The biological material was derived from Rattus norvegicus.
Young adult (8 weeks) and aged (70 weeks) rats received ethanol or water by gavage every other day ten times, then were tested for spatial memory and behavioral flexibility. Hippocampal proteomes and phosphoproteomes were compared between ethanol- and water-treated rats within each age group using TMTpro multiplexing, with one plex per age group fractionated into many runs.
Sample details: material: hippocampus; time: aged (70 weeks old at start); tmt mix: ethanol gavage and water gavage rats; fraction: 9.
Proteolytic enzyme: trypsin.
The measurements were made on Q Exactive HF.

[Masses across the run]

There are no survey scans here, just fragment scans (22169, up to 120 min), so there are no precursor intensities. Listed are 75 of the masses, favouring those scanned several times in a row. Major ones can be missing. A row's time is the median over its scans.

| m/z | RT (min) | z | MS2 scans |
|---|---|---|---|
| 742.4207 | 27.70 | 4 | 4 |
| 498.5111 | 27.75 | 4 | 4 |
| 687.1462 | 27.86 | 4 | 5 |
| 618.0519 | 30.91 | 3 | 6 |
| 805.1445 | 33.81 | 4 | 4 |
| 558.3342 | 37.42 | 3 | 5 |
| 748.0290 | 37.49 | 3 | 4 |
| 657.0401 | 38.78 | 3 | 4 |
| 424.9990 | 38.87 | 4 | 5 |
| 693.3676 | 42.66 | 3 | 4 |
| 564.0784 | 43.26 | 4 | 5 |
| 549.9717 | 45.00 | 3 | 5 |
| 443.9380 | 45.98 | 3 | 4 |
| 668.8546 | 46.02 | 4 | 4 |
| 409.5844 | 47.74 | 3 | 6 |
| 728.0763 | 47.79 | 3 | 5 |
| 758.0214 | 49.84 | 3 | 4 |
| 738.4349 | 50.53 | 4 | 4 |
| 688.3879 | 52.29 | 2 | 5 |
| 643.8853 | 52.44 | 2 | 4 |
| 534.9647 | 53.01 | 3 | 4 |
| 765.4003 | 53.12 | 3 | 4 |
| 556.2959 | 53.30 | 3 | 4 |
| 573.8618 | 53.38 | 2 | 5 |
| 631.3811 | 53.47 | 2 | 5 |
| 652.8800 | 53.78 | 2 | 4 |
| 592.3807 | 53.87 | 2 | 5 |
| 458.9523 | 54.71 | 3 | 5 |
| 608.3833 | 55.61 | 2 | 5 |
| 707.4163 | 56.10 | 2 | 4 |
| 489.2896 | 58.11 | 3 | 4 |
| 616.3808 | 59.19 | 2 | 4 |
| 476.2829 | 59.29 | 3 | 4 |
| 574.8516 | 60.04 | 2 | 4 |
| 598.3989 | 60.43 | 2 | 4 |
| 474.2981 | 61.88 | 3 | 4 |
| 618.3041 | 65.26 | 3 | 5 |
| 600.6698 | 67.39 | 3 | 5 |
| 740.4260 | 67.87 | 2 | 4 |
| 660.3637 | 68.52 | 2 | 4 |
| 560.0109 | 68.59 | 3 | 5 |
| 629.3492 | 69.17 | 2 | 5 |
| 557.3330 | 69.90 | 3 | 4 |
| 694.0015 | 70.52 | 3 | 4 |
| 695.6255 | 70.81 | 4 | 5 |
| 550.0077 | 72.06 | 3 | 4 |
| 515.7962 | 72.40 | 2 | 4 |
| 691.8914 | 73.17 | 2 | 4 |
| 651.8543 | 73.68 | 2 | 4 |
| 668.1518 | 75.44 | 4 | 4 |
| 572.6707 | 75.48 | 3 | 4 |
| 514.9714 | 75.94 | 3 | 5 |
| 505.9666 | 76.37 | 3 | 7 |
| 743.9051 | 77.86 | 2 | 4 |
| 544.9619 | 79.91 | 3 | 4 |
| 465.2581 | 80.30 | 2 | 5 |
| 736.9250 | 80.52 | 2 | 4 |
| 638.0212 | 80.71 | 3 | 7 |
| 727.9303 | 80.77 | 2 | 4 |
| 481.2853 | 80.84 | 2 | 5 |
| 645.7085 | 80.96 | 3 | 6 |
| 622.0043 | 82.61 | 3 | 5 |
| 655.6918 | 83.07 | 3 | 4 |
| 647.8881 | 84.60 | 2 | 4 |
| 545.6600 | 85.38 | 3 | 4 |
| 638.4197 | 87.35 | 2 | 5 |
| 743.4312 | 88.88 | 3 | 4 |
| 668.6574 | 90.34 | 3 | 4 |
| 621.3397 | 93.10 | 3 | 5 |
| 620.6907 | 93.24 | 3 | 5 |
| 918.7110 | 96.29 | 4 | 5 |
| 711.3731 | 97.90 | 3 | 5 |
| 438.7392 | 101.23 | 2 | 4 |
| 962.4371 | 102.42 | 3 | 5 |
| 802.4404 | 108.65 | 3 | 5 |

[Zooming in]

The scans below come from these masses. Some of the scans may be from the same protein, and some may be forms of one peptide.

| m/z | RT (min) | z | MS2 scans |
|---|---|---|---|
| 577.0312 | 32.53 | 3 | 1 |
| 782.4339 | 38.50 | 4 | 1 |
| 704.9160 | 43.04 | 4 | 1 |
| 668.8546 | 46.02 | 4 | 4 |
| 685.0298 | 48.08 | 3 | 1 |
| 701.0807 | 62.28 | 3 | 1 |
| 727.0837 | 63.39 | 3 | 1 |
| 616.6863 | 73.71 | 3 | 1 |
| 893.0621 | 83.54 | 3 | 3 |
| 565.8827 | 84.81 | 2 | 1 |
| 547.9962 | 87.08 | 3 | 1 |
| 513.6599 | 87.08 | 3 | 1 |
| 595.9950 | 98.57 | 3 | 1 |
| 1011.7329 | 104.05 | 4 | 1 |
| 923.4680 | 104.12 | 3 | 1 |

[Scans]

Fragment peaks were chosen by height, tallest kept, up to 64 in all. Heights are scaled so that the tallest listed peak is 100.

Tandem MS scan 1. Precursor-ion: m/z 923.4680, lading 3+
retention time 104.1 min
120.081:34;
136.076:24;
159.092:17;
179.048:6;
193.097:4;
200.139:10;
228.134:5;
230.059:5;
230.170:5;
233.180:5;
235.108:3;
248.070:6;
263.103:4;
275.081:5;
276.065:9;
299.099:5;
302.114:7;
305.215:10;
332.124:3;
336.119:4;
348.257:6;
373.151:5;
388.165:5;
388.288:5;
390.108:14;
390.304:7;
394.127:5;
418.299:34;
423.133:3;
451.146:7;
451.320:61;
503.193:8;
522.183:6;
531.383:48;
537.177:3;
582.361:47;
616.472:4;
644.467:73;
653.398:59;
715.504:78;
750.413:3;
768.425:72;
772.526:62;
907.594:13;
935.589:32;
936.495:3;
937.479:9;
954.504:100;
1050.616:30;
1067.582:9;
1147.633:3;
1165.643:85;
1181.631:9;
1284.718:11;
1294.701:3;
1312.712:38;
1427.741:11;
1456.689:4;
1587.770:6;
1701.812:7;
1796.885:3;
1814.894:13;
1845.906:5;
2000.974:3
Peak annotations: [(451.320, "y_1"), (582.361, "y_2"), (653.398, "y_3"), (768.425, "y_4"), (954.504, "y_5"), (1067.582, "y_6"), (1181.631, "y_7"), (1456.689, "y_9"), (418.299, "b_1"), (531.383, "b_2"), (644.467, "b_3"), (715.504, "b_4"), (772.526, "b_5"), (935.589, "b_6"), (1050.616, "b_7"), (1165.643, "b_8"), (1312.712, "b_9"), (1427.741, "b_10"), (1587.770, "b_11"), (1701.812, "b_12"), (1814.894, "b_13"), (2000.974, "b_14"), (750.413, "y_4-H2O"), (936.495, "y_5-H2O"), (937.479, "y_5-NH3"), (1147.633, "b_8-H2O"), (1294.701, "b_9-H2O"), (1796.885, "b_13-H2O"), (390.304, "a_1"), (616.472, "a_3"), (907.594, "a_6"), (1284.718, "a_9"), (200.139, "internal-NI-CO"), (228.134, "internal-NI"), (235.108, "internal-DF-CO"), (248.070, "internal-N(+0.98)C(+57.02)-CO"), (263.103, "internal-DF"), (275.081, "internal-C(+57.02)N"), (276.065, "internal-N(+0.98)C(+57.02)"), (302.114, "internal-WD"), (336.119, "internal-GYD"), (373.151, "internal-WDA"), (388.165, "internal-C(+57.02)NI"), (390.108, "internal-N(+0.98)C(+57.02)N"), (394.127, "internal-YDD"), (423.133, "internal-FN(+0.98)C(+57.02)"), (451.146, "internal-GYDD"), (503.193, "internal-N(+0.98)C(+57.02)NI"), (537.177, "internal-FN(+0.98)C(+57.02)N"), (120.081, "imm F"), (136.076, "imm Y"), (159.092, "imm W"), (305.215, "intact tag")]
Match: (+304.21)-LLLAGYDDFN(+0.98)C(+57.02)NIWDAMK(+304.21) (99%)

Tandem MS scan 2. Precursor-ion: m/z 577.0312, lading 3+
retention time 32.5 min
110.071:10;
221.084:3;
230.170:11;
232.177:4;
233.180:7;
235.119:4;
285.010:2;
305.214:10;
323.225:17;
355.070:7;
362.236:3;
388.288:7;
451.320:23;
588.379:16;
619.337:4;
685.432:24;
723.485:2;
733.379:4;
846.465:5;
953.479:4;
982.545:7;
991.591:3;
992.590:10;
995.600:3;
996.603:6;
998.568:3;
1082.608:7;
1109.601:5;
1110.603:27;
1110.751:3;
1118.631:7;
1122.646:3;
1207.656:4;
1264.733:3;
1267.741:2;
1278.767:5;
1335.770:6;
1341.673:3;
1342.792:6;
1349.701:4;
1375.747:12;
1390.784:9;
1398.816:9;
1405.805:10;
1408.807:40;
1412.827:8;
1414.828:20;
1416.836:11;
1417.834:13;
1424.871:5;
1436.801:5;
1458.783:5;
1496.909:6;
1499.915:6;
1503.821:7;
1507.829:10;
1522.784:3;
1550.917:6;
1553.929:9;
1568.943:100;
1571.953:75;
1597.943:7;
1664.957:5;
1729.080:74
Peak annotations: [(451.320, "y_1"), (1110.751, "y_4"), (362.236, "b_1"), (619.337, "b_3"), (733.379, "b_4"), (846.465, "b_5"), (1278.767, "b_6"), (1729.080, "parent"), (305.214, "intact tag")]
Match: (+304.21)-GQENLK(+304.21)K(+304.21) (90%)

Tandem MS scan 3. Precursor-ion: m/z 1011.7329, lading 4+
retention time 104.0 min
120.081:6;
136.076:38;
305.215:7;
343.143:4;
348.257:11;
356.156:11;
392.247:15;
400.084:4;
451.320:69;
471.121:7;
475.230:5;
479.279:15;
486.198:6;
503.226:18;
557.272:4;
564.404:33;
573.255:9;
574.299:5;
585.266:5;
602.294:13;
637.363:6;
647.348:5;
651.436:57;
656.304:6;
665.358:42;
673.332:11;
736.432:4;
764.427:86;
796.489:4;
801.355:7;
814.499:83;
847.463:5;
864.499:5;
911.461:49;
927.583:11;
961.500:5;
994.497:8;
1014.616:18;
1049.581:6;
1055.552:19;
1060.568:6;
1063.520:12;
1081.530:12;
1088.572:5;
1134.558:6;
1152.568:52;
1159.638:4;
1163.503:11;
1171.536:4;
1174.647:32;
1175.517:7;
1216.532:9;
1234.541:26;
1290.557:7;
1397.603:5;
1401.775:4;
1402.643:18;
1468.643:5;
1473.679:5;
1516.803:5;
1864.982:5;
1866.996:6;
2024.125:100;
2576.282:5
Peak annotations: [(451.320, "y_1"), (564.404, "y_2"), (651.436, "y_3"), (814.499, "y_4"), (927.583, "y_5"), (1014.616, "y_6"), (1174.647, "y_7"), (1401.775, "y_9"), (1516.803, "y_10"), (2576.282, "y_21"), (392.247, "b_1"), (479.279, "b_2"), (665.358, "b_3"), (764.427, "b_4"), (911.461, "b_5"), (1163.503, "b_7"), (1234.541, "b_8"), (1397.603, "b_9"), (1468.643, "b_10"), (796.489, "y_4-H2O"), (647.348, "b_3-H2O"), (847.463, "b_5-CH4SO"), (994.497, "b_6-H2O"), (1216.532, "b_8-H2O"), (637.363, "a_3"), (736.432, "a_4"), (356.156, "internal-PSGN"), (400.084, "internal-M(+15.99)TC(+47.98)"), (471.121, "internal-M(+15.99)TC(+47.98)A"), (503.226, "internal-PSGNF"), (602.294, "internal-PSGNFV"), (120.081, "imm F"), (136.076, "imm Y"), (305.215, "intact tag")]
Match: (+304.21)-SSWVM(+15.99)TC(+47.98)AYAPSGNFVAC(+57.02)GGLDNIC(+57.02)SIYSLK(+304.21) (90%)

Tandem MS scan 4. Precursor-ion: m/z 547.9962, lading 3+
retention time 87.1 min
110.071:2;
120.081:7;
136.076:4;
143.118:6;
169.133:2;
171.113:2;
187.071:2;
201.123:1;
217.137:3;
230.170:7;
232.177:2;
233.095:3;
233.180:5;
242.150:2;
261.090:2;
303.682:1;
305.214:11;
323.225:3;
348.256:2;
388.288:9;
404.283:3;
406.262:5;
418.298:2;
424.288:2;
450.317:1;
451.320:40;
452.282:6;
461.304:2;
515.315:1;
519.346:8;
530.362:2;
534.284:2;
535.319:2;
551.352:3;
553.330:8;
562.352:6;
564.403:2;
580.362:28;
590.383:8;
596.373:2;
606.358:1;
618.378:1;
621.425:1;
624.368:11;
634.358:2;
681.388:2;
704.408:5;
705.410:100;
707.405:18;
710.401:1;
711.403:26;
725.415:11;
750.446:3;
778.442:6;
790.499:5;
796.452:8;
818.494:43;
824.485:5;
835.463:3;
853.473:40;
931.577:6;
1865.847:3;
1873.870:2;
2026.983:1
Peak annotations: [(451.320, "y_1"), (580.362, "y_2"), (711.403, "y_3"), (824.485, "y_4"), (406.262, "b_1"), (519.346, "b_2"), (590.383, "b_3"), (705.410, "b_4"), (818.494, "b_5"), (931.577, "b_6"), (562.352, "y_2-H2O"), (790.499, "a_5"), (187.071, "internal-AD"), (233.095, "internal-ME-CO"), (261.090, "internal-ME"), (305.214, "intact tag")]
Match: (+304.21)-TLADIIMEK(+304.21) (99%)

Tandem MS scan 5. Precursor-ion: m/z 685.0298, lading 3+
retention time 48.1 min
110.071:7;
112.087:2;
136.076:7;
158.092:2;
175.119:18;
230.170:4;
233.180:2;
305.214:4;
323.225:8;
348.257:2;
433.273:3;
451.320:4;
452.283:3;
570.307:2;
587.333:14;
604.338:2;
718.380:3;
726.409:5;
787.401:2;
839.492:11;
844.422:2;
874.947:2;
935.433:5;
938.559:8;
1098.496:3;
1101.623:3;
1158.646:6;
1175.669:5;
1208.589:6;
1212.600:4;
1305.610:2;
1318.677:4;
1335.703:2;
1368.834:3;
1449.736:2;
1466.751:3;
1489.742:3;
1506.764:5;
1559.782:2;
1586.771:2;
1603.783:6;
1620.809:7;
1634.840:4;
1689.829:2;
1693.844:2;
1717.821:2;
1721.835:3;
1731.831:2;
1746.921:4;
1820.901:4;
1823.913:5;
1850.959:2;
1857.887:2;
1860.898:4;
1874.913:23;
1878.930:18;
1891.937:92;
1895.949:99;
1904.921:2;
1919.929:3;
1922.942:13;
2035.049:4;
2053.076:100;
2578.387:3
Peak annotations: [(175.119, "y_1"), (587.333, "y_5"), (1175.669, "y_10"), (1335.703, "y_11"), (1449.736, "y_12"), (1506.764, "y_13"), (1620.809, "y_14"), (433.273, "b_1"), (604.338, "b_3"), (718.380, "b_4"), (935.433, "b_6"), (1098.496, "b_7"), (1466.751, "b_10"), (1634.840, "b_12"), (158.092, "y_1-NH3"), (570.307, "y_5-NH3"), (726.409, "y_6-NH3"), (839.492, "y_7-NH3"), (938.559, "y_8-NH3"), (1101.623, "y_9-NH3"), (1158.646, "y_10-NH3"), (1318.677, "y_11-NH3"), (1489.742, "y_13-NH3"), (1603.783, "y_14-NH3"), (2053.076, "parent"), (112.087, "imm R-NH3"), (136.076, "imm Y"), (305.214, "intact tag")]
Match: (+304.21)-QNGNC(+57.02)GYVLRPAIMR (99%)

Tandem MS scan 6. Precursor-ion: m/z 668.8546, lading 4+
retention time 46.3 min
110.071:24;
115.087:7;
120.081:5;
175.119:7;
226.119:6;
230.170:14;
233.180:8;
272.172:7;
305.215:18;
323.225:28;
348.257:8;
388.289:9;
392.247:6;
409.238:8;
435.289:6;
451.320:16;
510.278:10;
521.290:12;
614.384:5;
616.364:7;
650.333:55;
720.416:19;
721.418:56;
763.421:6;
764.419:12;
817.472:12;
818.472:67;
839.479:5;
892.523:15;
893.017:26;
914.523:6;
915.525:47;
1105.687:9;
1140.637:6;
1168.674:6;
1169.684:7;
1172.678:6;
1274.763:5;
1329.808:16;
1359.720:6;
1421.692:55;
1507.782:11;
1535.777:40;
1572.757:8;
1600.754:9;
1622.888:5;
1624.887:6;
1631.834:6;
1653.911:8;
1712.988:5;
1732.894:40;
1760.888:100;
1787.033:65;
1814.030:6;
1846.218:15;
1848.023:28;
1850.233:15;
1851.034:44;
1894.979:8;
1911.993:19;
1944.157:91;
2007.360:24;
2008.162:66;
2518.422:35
Peak annotations: [(175.119, "y_1"), (272.172, "y_2"), (510.278, "y_4"), (720.416, "y_6"), (817.472, "y_7"), (914.523, "y_8"), (392.247, "b_1"), (521.290, "b_2"), (650.333, "b_3"), (763.421, "b_4"), (110.071, "imm H"), (305.215, "intact tag")]
Match: (+304.21)-SEEIEEENRIPQPPPITHPR (90%)

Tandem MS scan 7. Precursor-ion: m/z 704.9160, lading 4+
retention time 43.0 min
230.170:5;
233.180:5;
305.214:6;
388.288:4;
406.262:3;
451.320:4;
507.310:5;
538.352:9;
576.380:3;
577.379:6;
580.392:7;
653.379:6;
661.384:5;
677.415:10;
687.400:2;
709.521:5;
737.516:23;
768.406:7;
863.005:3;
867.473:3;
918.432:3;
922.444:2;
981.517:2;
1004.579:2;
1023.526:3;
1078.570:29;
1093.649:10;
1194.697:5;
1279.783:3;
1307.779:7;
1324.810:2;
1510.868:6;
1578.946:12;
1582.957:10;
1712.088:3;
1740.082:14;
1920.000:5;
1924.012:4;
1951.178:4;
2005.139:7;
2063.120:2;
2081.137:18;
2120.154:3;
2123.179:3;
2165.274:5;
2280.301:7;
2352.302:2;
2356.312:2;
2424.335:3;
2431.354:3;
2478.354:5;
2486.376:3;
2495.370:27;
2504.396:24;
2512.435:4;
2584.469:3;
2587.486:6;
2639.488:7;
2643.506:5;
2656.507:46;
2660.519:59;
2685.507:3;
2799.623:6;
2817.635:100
Peak annotations: none made
Match: unknown

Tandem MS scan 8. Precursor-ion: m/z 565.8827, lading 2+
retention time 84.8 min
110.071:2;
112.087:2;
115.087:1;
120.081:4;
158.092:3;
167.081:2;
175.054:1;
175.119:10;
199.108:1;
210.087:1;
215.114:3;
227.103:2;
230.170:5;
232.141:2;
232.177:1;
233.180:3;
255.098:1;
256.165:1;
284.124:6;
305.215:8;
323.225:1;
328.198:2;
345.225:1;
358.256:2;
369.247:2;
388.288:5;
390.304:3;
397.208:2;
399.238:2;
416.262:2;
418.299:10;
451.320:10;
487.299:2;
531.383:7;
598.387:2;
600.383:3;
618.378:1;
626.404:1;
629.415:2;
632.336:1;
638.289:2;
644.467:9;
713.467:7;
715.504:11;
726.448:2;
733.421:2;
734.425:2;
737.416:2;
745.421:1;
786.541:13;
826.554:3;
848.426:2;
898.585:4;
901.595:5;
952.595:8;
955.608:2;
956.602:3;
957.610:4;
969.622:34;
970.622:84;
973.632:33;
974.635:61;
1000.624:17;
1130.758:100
Peak annotations: [(175.119, "y_1"), (232.141, "y_2"), (345.225, "y_3"), (416.262, "y_4"), (487.299, "y_5"), (600.383, "y_6"), (713.467, "y_7"), (418.299, "b_1"), (531.383, "b_2"), (644.467, "b_3"), (715.504, "b_4"), (786.541, "b_5"), (158.092, "y_1-NH3"), (215.114, "y_2-NH3"), (328.198, "y_3-NH3"), (399.238, "y_4-NH3"), (390.304, "a_1"), (1130.758, "parent"), (112.087, "imm R-NH3"), (305.215, "intact tag")]
Match: (+304.21)-LLLAALGR (99%)

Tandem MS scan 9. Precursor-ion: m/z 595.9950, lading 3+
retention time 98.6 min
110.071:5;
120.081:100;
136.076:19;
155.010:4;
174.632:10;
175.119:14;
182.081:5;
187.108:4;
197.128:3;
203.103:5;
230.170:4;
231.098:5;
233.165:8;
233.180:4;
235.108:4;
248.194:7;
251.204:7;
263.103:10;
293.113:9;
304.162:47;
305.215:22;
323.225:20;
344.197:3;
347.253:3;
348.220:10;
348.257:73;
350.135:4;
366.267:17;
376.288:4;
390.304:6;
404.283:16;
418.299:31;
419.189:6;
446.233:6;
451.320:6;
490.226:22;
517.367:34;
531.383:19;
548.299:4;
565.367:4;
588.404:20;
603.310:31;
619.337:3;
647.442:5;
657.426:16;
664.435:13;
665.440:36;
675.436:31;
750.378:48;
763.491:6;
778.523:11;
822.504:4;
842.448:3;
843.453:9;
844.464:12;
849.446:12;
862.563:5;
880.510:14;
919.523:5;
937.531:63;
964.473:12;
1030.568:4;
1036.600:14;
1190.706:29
Peak annotations: [(175.119, "y_1"), (304.162, "y_2"), (419.189, "y_3"), (490.226, "y_4"), (603.310, "y_5"), (750.378, "y_6"), (849.446, "y_7"), (964.473, "y_8"), (418.299, "b_1"), (531.383, "b_2"), (588.404, "b_3"), (675.436, "b_4"), (822.504, "b_5"), (937.531, "b_6"), (1036.600, "b_7"), (657.426, "b_4-H2O"), (919.523, "b_6-H2O"), (390.304, "a_1"), (647.442, "a_4"), (235.108, "internal-SF"), (263.103, "internal-FD"), (350.135, "internal-SFD"), (120.081, "imm F"), (305.215, "intact tag")]
Match: (+304.21)-LLGSFDVFIADER (99%)

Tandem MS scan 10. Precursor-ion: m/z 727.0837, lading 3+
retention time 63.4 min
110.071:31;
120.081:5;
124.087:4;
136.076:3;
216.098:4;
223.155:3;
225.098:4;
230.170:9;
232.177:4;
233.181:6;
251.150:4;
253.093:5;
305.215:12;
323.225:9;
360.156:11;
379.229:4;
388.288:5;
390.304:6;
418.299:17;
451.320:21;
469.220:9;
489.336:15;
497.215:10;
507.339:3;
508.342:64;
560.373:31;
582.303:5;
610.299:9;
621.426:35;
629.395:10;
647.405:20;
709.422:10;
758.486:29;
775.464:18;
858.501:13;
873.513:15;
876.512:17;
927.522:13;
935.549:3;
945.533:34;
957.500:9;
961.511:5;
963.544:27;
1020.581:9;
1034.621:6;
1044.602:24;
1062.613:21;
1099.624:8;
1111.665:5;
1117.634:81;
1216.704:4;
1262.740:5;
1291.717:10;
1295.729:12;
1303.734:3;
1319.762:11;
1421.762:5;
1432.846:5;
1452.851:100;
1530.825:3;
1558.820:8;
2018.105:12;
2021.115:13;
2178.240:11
Peak annotations: [(451.320, "y_1"), (508.342, "y_2"), (621.426, "y_3"), (758.486, "y_4"), (873.513, "y_5"), (1020.581, "y_6"), (1117.634, "y_7"), (1216.704, "y_8"), (1303.734, "y_9"), (418.299, "b_1"), (489.336, "b_2"), (560.373, "b_3"), (647.405, "b_4"), (775.464, "b_5"), (876.512, "b_6"), (963.544, "b_7"), (1062.613, "b_8"), (1421.762, "b_11"), (1558.820, "b_12"), (1099.624, "y_7-H2O"), (629.395, "b_4-H2O"), (858.501, "b_6-H2O"), (945.533, "b_7-H2O"), (1044.602, "b_8-H2O"), (390.304, "a_1"), (935.549, "a_7"), (1034.621, "a_8"), (1530.825, "a_12"), (216.098, "internal-SQ"), (223.155, "internal-HL-CO"), (225.098, "internal-DH-CO"), (251.150, "internal-HL"), (253.093, "internal-DH"), (360.156, "internal-PFD"), (497.215, "internal-PFDH"), (610.299, "internal-PFDHL"), (110.071, "imm H"), (120.081, "imm F"), (305.215, "intact tag")]
Match: (+304.21)-IAASQTSVPFDHLGK(+304.21) (99%)

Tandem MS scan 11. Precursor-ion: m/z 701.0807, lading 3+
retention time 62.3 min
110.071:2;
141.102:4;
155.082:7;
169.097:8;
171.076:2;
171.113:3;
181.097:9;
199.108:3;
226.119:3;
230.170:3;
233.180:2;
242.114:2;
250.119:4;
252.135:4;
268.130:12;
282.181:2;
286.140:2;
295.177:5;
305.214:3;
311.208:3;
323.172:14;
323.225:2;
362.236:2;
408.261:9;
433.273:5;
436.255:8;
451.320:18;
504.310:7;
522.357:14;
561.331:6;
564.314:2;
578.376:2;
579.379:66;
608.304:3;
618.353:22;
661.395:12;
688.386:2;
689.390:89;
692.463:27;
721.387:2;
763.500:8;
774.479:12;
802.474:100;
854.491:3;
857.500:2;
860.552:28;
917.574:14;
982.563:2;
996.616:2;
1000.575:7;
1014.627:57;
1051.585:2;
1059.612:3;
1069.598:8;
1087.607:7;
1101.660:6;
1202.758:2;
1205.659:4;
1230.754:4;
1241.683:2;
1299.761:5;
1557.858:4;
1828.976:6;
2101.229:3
Peak annotations: [(451.320, "y_1"), (522.357, "y_2"), (579.379, "y_3"), (692.463, "y_4"), (763.500, "y_5"), (860.552, "y_6"), (917.574, "y_7"), (1014.627, "y_8"), (1101.660, "y_9"), (1299.761, "y_11"), (362.236, "b_1"), (433.273, "b_2"), (504.310, "b_3"), (561.331, "b_4"), (618.353, "b_5"), (689.390, "b_6"), (802.474, "b_7"), (1000.575, "b_9"), (1087.607, "b_10"), (1241.683, "b_12"), (982.563, "b_9-H2O"), (1069.598, "b_10-H2O"), (661.395, "a_6"), (774.479, "a_7"), (1059.612, "a_10"), (2101.229, "parent"), (141.102, "internal-PA-CO"), (155.082, "internal-PG"), (169.097, "internal-PA"), (171.113, "internal-LG"), (181.097, "internal-PT-H2O"), (199.108, "internal-PT"), (226.119, "internal-GPA"), (242.114, "internal-SPG"), (252.135, "internal-PGP"), (268.130, "internal-PTS-H2O"), (282.181, "internal-ALP"), (286.140, "internal-PTS"), (323.172, "internal-PGPA"), (436.255, "internal-PGPAL"), (305.214, "intact tag")]
Match: (+304.21)-GAAGGALPTSPGPALGAK(+304.21) (99%)

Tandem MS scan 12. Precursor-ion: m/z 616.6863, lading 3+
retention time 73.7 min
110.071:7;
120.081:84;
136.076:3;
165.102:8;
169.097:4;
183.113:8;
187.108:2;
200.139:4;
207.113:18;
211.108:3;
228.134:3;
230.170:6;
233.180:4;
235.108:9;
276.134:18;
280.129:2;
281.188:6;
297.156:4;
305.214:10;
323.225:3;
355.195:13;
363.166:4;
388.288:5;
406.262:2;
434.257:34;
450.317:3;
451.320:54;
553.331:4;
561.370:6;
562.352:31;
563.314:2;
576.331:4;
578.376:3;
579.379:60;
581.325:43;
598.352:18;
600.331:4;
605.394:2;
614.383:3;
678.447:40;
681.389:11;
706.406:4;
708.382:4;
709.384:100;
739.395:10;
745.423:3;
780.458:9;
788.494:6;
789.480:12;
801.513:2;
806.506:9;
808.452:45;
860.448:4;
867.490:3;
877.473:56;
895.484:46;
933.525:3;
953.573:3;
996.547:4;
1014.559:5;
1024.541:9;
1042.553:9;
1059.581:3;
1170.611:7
Peak annotations: [(451.320, "y_1"), (579.379, "y_2"), (678.447, "y_3"), (806.506, "y_4"), (953.573, "y_5"), (434.257, "b_1"), (581.325, "b_2"), (709.384, "b_3"), (808.452, "b_4"), (895.484, "b_5"), (1042.553, "b_6"), (1170.611, "b_7"), (561.370, "y_2-H2O"), (562.352, "y_2-NH3"), (788.494, "y_4-H2O"), (789.480, "y_4-NH3"), (563.314, "b_2-H2O"), (877.473, "b_5-H2O"), (1024.541, "b_6-H2O"), (406.262, "a_1"), (553.331, "a_2"), (681.389, "a_3"), (780.458, "a_4"), (867.490, "a_5"), (1014.559, "a_6"), (169.097, "internal-VS-H2O"), (187.108, "internal-VS"), (200.139, "internal-QV-CO"), (207.113, "internal-SF-CO"), (228.134, "internal-QV"), (235.108, "internal-SF"), (276.134, "internal-FQ"), (363.166, "internal-SFQ"), (120.081, "imm F"), (305.214, "intact tag")]
Match: (+304.21)-EFQVSFQVQK(+304.21) (99%)

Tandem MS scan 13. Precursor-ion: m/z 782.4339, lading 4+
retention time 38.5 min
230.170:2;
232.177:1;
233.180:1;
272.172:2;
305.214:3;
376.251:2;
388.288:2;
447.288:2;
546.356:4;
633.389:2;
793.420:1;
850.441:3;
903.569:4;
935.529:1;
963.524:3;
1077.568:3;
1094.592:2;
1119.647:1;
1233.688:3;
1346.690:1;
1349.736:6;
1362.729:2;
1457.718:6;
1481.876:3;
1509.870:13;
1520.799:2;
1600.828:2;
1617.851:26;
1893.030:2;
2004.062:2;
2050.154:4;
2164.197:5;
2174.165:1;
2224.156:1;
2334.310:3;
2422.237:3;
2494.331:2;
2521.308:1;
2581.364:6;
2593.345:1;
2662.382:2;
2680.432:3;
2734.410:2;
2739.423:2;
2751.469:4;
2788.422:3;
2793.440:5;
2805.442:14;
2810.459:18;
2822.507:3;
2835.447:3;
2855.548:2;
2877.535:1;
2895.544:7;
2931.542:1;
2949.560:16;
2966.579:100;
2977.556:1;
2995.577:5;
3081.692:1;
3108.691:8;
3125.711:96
Peak annotations: [(272.172, "y_2"), (903.569, "y_5"), (1119.647, "y_7"), (1233.688, "y_8"), (1362.729, "y_9"), (1520.799, "y_11"), (1617.851, "y_12"), (2050.154, "y_13"), (2164.197, "y_14"), (2334.310, "y_16"), (2494.331, "y_17"), (2581.364, "y_18"), (2680.432, "y_19"), (2751.469, "y_20"), (376.251, "b_1"), (447.288, "b_2"), (546.356, "b_3"), (633.389, "b_4"), (793.420, "b_5"), (850.441, "b_6"), (963.524, "b_7"), (1077.568, "b_8"), (1509.870, "b_9"), (2224.156, "b_16"), (2855.548, "b_19"), (1600.828, "y_12-NH3"), (935.529, "a_7"), (1481.876, "a_9"), (305.214, "intact tag")]
Match: (+304.21)-AAVSC(+57.02)GLNK(+304.21)PGTENSEAQK(+304.21)PR (99%)

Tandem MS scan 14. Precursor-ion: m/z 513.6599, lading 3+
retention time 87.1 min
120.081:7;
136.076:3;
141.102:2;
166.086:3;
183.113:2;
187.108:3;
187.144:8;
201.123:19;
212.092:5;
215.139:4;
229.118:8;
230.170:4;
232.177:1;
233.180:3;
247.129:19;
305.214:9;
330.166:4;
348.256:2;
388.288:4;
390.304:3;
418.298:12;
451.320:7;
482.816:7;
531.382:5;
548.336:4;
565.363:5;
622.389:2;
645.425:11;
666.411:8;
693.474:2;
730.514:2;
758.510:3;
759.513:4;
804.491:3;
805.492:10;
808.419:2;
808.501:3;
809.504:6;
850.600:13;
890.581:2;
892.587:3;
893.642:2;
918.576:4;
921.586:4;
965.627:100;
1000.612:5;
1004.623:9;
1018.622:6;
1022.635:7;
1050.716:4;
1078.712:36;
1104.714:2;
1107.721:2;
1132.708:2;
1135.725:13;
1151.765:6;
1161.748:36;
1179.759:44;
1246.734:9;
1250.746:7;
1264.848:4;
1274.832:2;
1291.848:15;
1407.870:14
Peak annotations: [(247.129, "y_2"), (418.298, "b_1"), (850.600, "b_2"), (965.627, "b_3"), (1078.712, "b_4"), (1179.759, "b_5"), (1407.870, "b_7"), (229.118, "y_2-H2O"), (1161.748, "b_5-H2O"), (1274.832, "b_6-H2O"), (390.304, "a_1"), (1050.716, "a_4"), (1151.765, "a_5"), (187.144, "internal-IT-CO"), (215.139, "internal-IT"), (330.166, "internal-DIT"), (548.336, "internal-K(+304.21)D"), (305.214, "intact tag")]
Match: (+304.21)-LK(+304.21)DITLDI (50%) or (+304.21)-LK(+304.21)DLTLDI (50%)

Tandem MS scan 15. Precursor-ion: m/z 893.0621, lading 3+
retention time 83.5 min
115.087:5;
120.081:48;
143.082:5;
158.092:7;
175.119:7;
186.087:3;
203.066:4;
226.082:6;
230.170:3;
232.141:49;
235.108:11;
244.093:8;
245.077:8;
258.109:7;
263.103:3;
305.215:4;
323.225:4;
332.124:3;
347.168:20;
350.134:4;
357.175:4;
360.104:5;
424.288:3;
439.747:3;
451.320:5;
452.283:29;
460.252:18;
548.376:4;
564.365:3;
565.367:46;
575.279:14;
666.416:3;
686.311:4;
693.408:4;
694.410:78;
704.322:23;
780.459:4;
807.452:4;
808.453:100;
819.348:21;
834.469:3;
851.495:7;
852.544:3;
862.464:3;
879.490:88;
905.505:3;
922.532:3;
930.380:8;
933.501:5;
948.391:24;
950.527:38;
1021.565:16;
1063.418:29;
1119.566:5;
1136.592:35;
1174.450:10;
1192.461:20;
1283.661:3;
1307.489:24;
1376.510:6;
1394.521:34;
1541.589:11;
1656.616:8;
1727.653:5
Peak annotations: [(175.119, "y_1"), (232.141, "y_2"), (347.168, "y_3"), (460.252, "y_4"), (575.279, "y_5"), (704.322, "y_6"), (819.348, "y_7"), (948.391, "y_8"), (1063.418, "y_9"), (1192.461, "y_10"), (1307.489, "y_11"), (1394.521, "y_12"), (1541.589, "y_13"), (1656.616, "y_14"), (1727.653, "y_15"), (452.283, "b_1"), (565.367, "b_2"), (694.410, "b_3"), (808.453, "b_4"), (879.490, "b_5"), (950.527, "b_6"), (1021.565, "b_7"), (1136.592, "b_8"), (1283.661, "b_9"), (158.092, "y_1-NH3"), (686.311, "y_6-H2O"), (930.380, "y_8-H2O"), (1174.450, "y_10-H2O"), (1376.510, "y_12-H2O"), (862.464, "b_5-NH3"), (933.501, "b_6-NH3"), (1119.566, "b_8-NH3"), (424.288, "a_1"), (666.416, "a_3"), (780.459, "a_4"), (851.495, "a_5"), (922.532, "a_6"), (115.087, "internal-AA-CO"), (143.082, "internal-AA"), (186.087, "internal-NA"), (203.066, "internal-SD"), (226.082, "internal-EN-H2O"), (235.108, "internal-FS"), (244.093, "internal-EN"), (245.077, "internal-DE"), (258.109, "internal-AAD"), (263.103, "internal-DF"), (332.124, "internal-DFS-H2O"), (350.134, "internal-DFS"), (357.175, "internal-LEN"), (360.104, "internal-DED"), (120.081, "imm F"), (305.215, "intact tag")]
Match: (+304.21)-FLENAAADFSDEDEDEDIDGR (99%)

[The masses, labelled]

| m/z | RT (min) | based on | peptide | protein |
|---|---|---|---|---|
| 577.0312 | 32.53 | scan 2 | (+304.21)-GQENLK(+304.21)K(+304.21) | Strn (or a close relative) |
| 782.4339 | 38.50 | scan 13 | (+304.21)-AAVSC(+57.02)GLNK(+304.21)PGTENSEAQK(+304.21)PR | Plcl2 |
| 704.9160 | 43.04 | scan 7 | not assigned | - |
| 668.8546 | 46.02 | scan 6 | (+304.21)-SEEIEEENRIPQPPPITHPR | Rilpl1 |
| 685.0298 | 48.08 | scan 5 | (+304.21)-QNGNC(+57.02)GYVLRPAIMR | Plcl2 |
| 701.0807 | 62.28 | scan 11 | (+304.21)-GAAGGALPTSPGPALGAK(+304.21) | Plcl2 |
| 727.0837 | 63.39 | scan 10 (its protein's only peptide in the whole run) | (+304.21)-IAASQTSVPFDHLGK(+304.21) | Csnk1e (rests on one peptide) |
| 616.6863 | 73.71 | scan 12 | (+304.21)-EFQVSFQVQK(+304.21) | Plcl2 |
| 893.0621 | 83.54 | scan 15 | (+304.21)-FLENAAADFSDEDEDEDIDGR | Strn |
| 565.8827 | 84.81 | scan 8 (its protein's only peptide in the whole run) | (+304.21)-LLLAALGR | Polr2b (rests on one peptide) |
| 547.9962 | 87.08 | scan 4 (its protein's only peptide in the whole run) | (+304.21)-TLADIIMEK(+304.21) | Bysl (rests on one peptide) |
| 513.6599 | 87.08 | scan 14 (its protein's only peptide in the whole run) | (+304.21)-LK(+304.21)DITLDI (I or L uncertain) | RNA ligase 1 (Q6AXM9) (rests on one peptide) |
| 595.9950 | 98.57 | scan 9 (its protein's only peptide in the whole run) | (+304.21)-LLGSFDVFIADER | Rsl1d1 (rests on one peptide) |
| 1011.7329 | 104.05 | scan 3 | (+304.21)-SSWVM(+15.99)TC(+47.98)AYAPSGNFVAC(+57.02)GGLDNIC(+57.02)SIYSLK(+304.21) | Gnb2 |
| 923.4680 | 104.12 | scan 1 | (+304.21)-LLLAGYDDFN(+0.98)C(+57.02)NIWDAMK(+304.21) | Gnb2 |

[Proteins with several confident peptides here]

- Scans 1 and 3: 2 peptides of Guanine nucleotide-binding protein G(I)/G(S)/G(T) subunit beta-2 (Gnb2, P54313). These scans cover residues 97-127 and 284-301 of its 340 residues.
- Scans 2 and 15: 2 peptides of Striatin (Strn, P70483). These scans cover residues 90-96 and 236-256 of its 780 residues. 1 of the peptides could also come from a close relative.
- Scans 5, 11, 12 and 13: 4 peptides of Phosphoinositide phospholipase C (Plcl2, F1M324). These scans cover residues 7-24, 633-642, 721-735 and 1092-1112 of its 1128 residues.